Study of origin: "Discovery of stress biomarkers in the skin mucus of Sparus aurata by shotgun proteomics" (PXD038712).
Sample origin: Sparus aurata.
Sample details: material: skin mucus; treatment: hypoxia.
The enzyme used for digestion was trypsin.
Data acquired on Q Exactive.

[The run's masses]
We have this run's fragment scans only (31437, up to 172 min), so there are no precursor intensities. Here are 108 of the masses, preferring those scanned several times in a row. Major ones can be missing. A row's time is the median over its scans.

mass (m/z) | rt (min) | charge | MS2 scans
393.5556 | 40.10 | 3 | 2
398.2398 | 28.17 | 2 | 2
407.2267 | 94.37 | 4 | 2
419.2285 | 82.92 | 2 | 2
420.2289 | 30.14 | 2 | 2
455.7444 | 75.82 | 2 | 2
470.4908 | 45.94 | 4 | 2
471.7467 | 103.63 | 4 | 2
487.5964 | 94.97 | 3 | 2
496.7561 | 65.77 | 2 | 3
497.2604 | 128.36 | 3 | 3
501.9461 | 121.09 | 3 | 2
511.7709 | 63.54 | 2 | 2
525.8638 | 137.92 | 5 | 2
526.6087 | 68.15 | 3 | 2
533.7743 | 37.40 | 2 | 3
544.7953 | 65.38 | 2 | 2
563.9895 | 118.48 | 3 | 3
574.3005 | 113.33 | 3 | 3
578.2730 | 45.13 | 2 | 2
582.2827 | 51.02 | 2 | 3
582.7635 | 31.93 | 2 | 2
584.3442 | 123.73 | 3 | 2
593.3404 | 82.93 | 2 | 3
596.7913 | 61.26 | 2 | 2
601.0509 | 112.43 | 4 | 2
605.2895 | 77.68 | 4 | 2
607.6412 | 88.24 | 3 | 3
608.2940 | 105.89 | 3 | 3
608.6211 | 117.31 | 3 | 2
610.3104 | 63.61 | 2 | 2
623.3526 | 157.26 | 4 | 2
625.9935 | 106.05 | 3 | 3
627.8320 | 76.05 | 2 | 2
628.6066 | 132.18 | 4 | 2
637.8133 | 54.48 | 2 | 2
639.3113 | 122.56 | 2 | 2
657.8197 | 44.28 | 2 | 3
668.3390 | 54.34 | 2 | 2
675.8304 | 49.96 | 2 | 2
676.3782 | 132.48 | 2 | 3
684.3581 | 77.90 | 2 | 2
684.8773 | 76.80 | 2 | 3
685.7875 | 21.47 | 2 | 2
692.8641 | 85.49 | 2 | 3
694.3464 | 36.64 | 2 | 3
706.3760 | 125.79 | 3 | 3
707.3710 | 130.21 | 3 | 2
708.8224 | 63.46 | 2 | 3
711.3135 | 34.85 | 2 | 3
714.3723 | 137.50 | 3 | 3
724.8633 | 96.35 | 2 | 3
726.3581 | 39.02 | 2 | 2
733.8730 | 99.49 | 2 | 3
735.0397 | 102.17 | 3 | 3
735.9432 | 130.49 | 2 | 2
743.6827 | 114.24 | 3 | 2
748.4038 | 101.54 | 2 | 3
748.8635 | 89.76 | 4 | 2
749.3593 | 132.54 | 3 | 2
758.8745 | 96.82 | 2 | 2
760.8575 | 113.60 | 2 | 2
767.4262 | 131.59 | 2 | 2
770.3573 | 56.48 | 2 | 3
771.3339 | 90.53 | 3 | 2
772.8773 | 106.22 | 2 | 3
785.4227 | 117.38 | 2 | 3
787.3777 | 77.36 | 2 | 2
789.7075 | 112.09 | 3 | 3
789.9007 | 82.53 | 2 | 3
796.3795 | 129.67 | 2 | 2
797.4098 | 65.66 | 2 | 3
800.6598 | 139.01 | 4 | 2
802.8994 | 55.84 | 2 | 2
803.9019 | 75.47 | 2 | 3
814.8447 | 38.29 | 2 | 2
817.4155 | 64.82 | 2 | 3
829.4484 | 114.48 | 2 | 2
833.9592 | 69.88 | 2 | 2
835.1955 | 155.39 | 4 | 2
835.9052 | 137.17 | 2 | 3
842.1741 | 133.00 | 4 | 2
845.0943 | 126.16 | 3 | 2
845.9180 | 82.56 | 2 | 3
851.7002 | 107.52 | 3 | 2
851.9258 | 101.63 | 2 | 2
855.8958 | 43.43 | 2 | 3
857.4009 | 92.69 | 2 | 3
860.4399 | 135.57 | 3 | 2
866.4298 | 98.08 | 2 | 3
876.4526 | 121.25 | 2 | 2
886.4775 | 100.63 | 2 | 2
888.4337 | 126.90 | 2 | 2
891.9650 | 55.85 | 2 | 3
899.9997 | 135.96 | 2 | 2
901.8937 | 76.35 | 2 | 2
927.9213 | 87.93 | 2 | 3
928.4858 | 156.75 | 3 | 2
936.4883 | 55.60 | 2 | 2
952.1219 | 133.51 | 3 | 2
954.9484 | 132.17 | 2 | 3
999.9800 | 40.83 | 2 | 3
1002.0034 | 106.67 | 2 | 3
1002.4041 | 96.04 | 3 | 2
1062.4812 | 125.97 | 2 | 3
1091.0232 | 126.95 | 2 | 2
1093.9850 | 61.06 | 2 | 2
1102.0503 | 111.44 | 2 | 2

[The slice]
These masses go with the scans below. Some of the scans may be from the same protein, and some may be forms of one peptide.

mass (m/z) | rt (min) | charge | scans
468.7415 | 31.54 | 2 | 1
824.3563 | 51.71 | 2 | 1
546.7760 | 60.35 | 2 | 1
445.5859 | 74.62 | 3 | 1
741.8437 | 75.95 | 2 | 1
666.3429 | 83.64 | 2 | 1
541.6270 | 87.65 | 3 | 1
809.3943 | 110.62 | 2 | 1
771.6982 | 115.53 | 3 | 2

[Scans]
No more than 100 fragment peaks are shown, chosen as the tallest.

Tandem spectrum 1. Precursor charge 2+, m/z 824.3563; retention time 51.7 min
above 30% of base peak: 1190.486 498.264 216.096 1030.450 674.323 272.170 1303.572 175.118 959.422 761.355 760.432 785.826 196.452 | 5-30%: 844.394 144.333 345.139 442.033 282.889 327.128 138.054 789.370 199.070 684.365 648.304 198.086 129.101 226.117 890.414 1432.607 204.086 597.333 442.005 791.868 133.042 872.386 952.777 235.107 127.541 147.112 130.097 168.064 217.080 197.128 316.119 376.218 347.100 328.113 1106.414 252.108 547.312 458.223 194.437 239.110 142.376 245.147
Peptide: NTELC(cam)ADC(cam)SVPEPR
Chance of being right: 0.99
Ion assignments: immonium C(cam) = 133.04, y1+ = 175.12, internal VP = 197.13, b2-H2O+ = 198.09, b2-NH3+ = 199.07, b2+ = 216.10, y2+ = 272.17, b3-H2O+ = 327.13, b3-NH3+ = 328.11, b3+ = 345.14, internal C(cam)AD = 347.10, b4+ = 458.22, y4+ = 498.26, y5+ = 597.33, y6+ = 684.37, y7+ = 844.39, y8+ = 959.42, y9+ = 1030.45, y10+ = 1190.49, y11+ = 1303.57, y12+ = 1432.61

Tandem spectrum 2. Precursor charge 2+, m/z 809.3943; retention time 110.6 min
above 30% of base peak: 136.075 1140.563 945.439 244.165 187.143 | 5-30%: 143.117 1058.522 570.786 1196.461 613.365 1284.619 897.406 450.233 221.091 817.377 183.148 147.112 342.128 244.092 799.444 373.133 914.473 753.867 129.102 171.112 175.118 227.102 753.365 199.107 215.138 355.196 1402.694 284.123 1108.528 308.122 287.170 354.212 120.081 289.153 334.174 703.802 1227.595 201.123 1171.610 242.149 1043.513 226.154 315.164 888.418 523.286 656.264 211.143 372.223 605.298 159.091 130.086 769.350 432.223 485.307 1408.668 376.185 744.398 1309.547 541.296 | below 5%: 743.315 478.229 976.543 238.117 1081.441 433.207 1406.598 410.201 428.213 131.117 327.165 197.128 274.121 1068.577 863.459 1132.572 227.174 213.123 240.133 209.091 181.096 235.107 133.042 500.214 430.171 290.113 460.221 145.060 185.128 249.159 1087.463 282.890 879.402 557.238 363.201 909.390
Peptide: GLYGSPEDWGALQPK
Chance of being right: 0.90
Ion assignments: y1-H2O+ = 129.10, y1-NH3+ = 130.09, immonium Y = 136.08, a2+ = 143.12, y1+ = 147.11, immonium W = 159.09, b2+ = 171.11, y2-H2O+ = 226.15, internal GAL = 242.15, y2+ = 244.17, internal YGS-H2O = 290.11, internal YGS = 308.12, b3+ = 334.17, internal PED = 342.13, y3-H2O+ = 354.21, y3-NH3+ = 355.20, y3+ = 372.22, internal DWGA = 430.17, a5+ = 450.23, b5-H2O+ = 460.22, b5+ = 478.23, y4+ = 485.31, y10++ = 570.79, y11-H2O++ = 605.30, y6+ = 613.37, internal PEDWGA = 656.26, y7+ = 799.44, y8+ = 914.47, y9+ = 1043.51, y10+ = 1140.56, y11+ = 1227.60, y12+ = 1284.62

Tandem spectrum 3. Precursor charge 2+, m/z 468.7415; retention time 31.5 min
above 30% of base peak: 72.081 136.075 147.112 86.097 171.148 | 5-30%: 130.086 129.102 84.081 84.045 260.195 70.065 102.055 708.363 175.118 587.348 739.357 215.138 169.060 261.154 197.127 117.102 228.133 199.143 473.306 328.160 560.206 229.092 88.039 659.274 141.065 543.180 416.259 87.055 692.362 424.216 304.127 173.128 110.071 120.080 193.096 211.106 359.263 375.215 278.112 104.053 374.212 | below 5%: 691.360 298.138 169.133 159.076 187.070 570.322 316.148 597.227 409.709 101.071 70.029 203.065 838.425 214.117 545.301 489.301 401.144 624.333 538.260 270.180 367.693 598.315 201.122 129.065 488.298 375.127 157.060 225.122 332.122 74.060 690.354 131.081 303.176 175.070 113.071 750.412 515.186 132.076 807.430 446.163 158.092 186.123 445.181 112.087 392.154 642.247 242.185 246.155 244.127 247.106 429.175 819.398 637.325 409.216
Peptide: EGYNNVIK
Chance of being right: 0.99
Ion assignments: immonium V = 72.08, immonium E-H2O = 84.05, immonium K-NH3 = 84.08, immonium L/I = 86.10, immonium N = 87.06, a1+ = 102.06, y1-H2O+ = 129.10, y1-NH3+ = 130.09, immonium Y = 136.08, y1+ = 147.11, a2+ = 159.08, b2-H2O+ = 169.06, internal NV-CO = 186.12, b2+ = 187.07, internal NV = 214.12, internal NN = 229.09, y2-H2O+ = 242.19, y2+ = 260.20, internal YN = 278.11, internal NNV = 328.16, b3-H2O+ = 332.12, y3+ = 359.26, internal YNN = 392.15, b4-H2O+ = 446.16, y4+ = 473.31, b5-H2O+ = 560.21, y5-NH3+ = 570.32, y5+ = 587.35, b6-H2O+ = 659.27, y6+ = 750.41, y7+ = 807.43
Probable co-eluting peptide: VVDSLYNK (2+, m/z 469.25): b2+ = 199.14, y2+ = 261.15, y3+ = 424.22, y5+ = 624.33, y6+ = 739.36, y7+ = 838.43

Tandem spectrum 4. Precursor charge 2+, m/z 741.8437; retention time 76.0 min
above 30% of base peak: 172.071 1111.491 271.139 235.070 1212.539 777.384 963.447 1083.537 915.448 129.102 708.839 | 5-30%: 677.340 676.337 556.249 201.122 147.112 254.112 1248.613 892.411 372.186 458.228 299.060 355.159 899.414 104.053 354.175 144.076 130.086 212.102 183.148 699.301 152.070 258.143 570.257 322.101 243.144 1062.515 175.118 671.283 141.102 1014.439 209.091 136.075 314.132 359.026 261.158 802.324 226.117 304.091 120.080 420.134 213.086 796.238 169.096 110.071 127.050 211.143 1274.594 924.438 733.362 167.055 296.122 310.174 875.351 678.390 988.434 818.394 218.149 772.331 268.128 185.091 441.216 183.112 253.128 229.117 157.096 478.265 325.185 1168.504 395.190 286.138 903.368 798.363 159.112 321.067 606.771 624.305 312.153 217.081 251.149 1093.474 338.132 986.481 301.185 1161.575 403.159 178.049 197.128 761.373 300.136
Peptide: NGVTPDTVEEMYK
Chance of being right: 0.75
Next best: NGVTPDSIEEMYK, probability 0.20
More than one peptide fits the precursor and some of the fragments.
Ion assignments, taking the likeliest candidate: immonium M = 104.05, y1-H2O+ = 129.10, y1-NH3+ = 130.09, immonium Y = 136.08, a2+ = 144.08, y1+ = 147.11, b2+ = 172.07, a3+ = 243.14, b3-H2O+ = 253.13, b3-NH3+ = 254.11, internal GVT = 258.14, b3+ = 271.14, internal TPD-H2O = 296.12, y2+ = 310.17, internal TPD = 314.13, b4-H2O+ = 354.18, b4-NH3+ = 355.16, b4+ = 372.19, y3+ = 441.22, y9++ = 556.25, y4+ = 570.26, y10++ = 606.77, internal PDTVEE = 671.28, y5+ = 699.30, y6+ = 798.36, y7+ = 899.41, y8+ = 1014.44, y9-H2O+ = 1093.47, y9+ = 1111.49, y10+ = 1212.54

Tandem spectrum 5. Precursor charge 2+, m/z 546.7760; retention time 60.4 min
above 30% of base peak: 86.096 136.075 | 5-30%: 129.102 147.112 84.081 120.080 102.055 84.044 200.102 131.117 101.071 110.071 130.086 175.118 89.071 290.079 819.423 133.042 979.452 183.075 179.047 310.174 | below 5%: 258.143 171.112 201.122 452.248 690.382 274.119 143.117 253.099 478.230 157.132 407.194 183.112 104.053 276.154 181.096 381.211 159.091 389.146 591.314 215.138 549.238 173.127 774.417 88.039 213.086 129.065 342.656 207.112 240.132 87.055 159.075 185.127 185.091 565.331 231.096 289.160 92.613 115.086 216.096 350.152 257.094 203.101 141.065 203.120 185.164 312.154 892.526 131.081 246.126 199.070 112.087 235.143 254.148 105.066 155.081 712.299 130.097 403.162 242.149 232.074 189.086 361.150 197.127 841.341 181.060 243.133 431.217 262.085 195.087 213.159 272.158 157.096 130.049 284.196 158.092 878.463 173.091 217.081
Peptide: IC(cam)EVLAMEK
Chance of being right: 0.99
Ion assignments: immonium E-H2O = 84.04, immonium K-NH3 = 84.08, immonium L/I = 86.10, immonium E = 102.06, immonium M = 104.05, y1-H2O+ = 129.10, y1-NH3+ = 130.09, immonium C(cam) = 133.04, y1+ = 147.11, a2+ = 246.13, y2-H2O+ = 258.14, b2+ = 274.12, y2+ = 276.15, internal VLA = 284.20, internal C(cam)EV = 389.15, b3+ = 403.16, y3+ = 407.19, y4+ = 478.23, y5+ = 591.31, y6+ = 690.38, y7+ = 819.42, y8+ = 979.45

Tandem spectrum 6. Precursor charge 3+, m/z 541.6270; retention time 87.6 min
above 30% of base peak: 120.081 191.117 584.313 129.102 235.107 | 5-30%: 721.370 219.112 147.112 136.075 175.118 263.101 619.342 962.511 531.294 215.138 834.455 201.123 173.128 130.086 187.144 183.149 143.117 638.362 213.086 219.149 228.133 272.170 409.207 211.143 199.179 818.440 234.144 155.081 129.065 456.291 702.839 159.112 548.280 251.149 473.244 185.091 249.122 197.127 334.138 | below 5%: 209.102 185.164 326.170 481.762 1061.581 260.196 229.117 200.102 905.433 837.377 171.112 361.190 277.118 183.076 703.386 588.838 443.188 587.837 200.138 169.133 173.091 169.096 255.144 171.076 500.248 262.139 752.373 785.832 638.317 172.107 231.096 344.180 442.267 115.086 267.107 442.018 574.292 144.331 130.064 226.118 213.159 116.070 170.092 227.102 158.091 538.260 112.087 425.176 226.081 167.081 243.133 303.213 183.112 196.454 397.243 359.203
Peptide: AFETLVQLHPQSPR
Chance of being right: 0.99
Ion assignments: immonium R-NH3 = 112.09, immonium F = 120.08, y1-NH3+ = 158.09, internal SP-H2O = 167.08, y1+ = 175.12, internal SP = 185.09, internal LV-CO = 185.16, internal TL-CO = 187.14, a2+ = 191.12, internal TL-H2O = 197.13, internal VQ-CO = 200.14, internal ET-H2O = 213.09, internal LV = 213.16, internal TL = 215.14, b2+ = 219.11, internal PQ = 226.12, internal VQ = 228.13, internal ET = 231.10, internal FE-CO = 249.12, internal LH = 251.15, y2-NH3+ = 255.14, y2+ = 272.17, internal FE = 277.12, internal ETL-H2O = 326.17, internal ETL = 344.18, y3+ = 359.20, y6++ = 361.19, internal TLVQ = 442.27, y8-NH3++ = 473.24, y8++ = 481.76, y9++ = 531.29, y5+ = 584.31, y10++ = 587.84, y11++ = 638.36, y6+ = 721.37, y7+ = 834.46, y8+ = 962.51, y9+ = 1061.58
Probable co-eluting peptide: DFAQPIFDK (2+, m/z 540.77): y1+ = 147.11, y2+ = 262.14, b2+ = 263.10, b3+ = 334.14, y3+ = 409.21, y5+ = 619.34, y7+ = 818.44

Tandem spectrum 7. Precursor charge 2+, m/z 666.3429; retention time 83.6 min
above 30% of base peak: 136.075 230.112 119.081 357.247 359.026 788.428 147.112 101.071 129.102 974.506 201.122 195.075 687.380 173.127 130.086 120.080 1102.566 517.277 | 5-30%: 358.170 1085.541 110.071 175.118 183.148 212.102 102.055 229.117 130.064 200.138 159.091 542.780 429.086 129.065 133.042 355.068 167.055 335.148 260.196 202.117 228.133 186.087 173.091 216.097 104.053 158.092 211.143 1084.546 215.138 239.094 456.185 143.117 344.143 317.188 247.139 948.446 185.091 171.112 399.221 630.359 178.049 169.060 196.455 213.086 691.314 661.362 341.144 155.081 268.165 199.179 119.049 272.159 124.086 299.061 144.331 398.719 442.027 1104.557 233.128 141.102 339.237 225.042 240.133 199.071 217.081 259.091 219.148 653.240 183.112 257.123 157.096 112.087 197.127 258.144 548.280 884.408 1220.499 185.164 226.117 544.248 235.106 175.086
Peptide: TQQWTGLC(cam)PLK
Chance of being right: 0.99
Ion assignments: immonium Q = 101.07, y1-H2O+ = 129.10, y1-NH3+ = 130.09, immonium C(cam) = 133.04, y1+ = 147.11, immonium W = 159.09, a2+ = 202.12, b2-H2O+ = 212.10, b2-NH3+ = 213.09, b2+ = 230.11, y2+ = 260.20, internal TGL = 272.16, y3-H2O+ = 339.24, b3-NH3+ = 341.14, y3+ = 357.25, b3+ = 358.17, y4+ = 517.28, y9-H2O++ = 542.78, b4+ = 544.25, y5+ = 630.36, y6+ = 687.38, y7+ = 788.43, y8+ = 974.51, y9-H2O+ = 1084.55, y9-NH3+ = 1085.54, y9+ = 1102.57

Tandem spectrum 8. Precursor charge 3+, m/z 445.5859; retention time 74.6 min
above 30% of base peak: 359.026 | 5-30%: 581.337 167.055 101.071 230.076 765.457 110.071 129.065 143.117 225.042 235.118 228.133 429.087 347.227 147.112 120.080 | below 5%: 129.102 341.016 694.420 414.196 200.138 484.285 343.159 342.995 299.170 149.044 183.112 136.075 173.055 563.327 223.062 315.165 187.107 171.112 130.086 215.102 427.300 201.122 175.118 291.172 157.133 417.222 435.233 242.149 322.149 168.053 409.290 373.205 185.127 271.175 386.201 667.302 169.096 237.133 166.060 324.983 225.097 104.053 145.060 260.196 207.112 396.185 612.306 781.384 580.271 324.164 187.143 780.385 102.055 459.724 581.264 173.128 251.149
Peptide: GAVDGGLAIPHSLK
Chance of being right: 0.99
Ion assignments: a2+ = 101.07, immonium H = 110.07, b2+ = 129.07, y1-H2O+ = 129.10, y1-NH3+ = 130.09, y1+ = 147.11, a3+ = 200.14, b3+ = 228.13, internal DGG = 230.08, internal GLA = 242.15, y2+ = 260.20, y5++ = 291.17, internal GGLA = 299.17, a4+ = 315.17, internal PHS = 322.15, b4+ = 343.16, y3+ = 347.23, internal IPHS = 435.23, y4+ = 484.29, y5-H2O+ = 563.33, y5+ = 581.34, y6+ = 694.42, y7+ = 765.46

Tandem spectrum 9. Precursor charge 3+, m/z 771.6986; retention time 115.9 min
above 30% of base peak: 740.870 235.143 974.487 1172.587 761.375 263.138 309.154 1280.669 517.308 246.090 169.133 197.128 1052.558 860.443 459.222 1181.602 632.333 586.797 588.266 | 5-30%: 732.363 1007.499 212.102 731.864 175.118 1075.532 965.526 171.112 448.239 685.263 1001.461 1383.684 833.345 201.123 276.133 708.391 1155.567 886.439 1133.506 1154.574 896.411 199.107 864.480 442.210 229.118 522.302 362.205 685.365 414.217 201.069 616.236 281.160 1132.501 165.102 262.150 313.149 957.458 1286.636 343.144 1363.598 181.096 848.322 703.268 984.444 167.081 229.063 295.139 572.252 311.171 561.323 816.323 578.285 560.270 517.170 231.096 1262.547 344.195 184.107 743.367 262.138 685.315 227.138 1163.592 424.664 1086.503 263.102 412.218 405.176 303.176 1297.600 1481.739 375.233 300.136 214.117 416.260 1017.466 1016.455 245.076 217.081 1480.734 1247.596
Peptide: MNPVFDEPPNPTNVEDTLQR
Chance of being right: 0.99
Ion assignments: internal PV-CO = 169.13, internal PT-CO = 171.11, y1+ = 175.12, internal PT-H2O = 181.10, internal NP-CO = 184.11, internal PV = 197.13, internal PT = 199.11, internal VE-CO = 201.12, internal NP = 212.10, internal NV = 214.12, internal DT = 217.08, b2-NH3+ = 229.06, internal VE = 229.12, internal DE = 245.08, b2+ = 246.09, internal FD = 263.10, internal NPT-H2O = 295.14, y2+ = 303.18, internal PPN = 309.15, internal NPV = 311.17, internal NPT = 313.15, b3+ = 343.14, internal PVF = 344.20, internal PTNV = 412.22, a4+ = 414.22, y3+ = 416.26, b4+ = 442.21, internal PVFD = 459.22, y4+ = 517.31, b5-NH3+ = 572.25, y10-NH3++ = 578.29, y10++ = 586.80, internal PVFDE = 588.27, y5+ = 632.33, internal PVFDEP = 685.32, y13-H2O++ = 731.86, y13-NH3++ = 732.36, y13++ = 740.87, y6-H2O+ = 743.37, y6+ = 761.38, b7-NH3+ = 816.32, b7+ = 833.35, y7+ = 860.44, y8-NH3+ = 957.46, y8+ = 974.49, y9+ = 1075.53, y10-H2O+ = 1154.57, y10-NH3+ = 1155.57, y10+ = 1172.59, y11+ = 1286.64, y12+ = 1383.68, y13+ = 1480.73, y13+ isotope = 1481.74
Probable co-eluting peptide: YVVESTGVFLSVDK (2+, m/z 771.91): y2+ = 262.14, b2+ = 263.14, b3+ = 362.21, y4+ = 448.24, y5+ = 561.32, y6+ = 708.39, y8+ = 864.48, y9+ = 965.53, y10+ = 1052.56, y11+ = 1181.60, y12+ = 1280.67

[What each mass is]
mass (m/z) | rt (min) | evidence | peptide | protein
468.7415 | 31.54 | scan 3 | EGYNNVIK | TMOD3
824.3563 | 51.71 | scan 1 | NTELC(cam)ADC(cam)SVPEPR | GIT2
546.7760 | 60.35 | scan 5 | IC(cam)EVLAMEK | GAN
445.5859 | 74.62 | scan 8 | GAVDGGLAIPHSLK | RPL5
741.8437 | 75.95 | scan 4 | NGVTPDTVEEMYK (uncertain) | RPL5, if the peptide is right
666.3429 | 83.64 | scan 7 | TQQWTGLC(cam)PLK | GAN
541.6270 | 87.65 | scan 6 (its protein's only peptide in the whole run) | AFETLVQLHPQSPR | Un-named hu7910 (A0A671WG63) (rests on one peptide)
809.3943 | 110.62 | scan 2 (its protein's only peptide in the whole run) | GLYGSPEDWGALQPK | Beta/gamma crystallin 'Greek key' domain-containing protein (A0A671WFE3) (rests on one peptide)
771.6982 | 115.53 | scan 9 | MNPVFDEPPNPTNVEDTLQR | TMOD3

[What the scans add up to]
- Scans 3 and 9: 2 peptides of Tropomodulin 2 (TMOD3, A0A671XXZ7). These scans cover residues 157-164 and 168-187 of its 439 residues.
- Scans 5 and 7: 2 peptides of Gigaxonin (GAN, A0A671XRK4). These scans cover residues 183-191 and 451-461 of its 602 residues.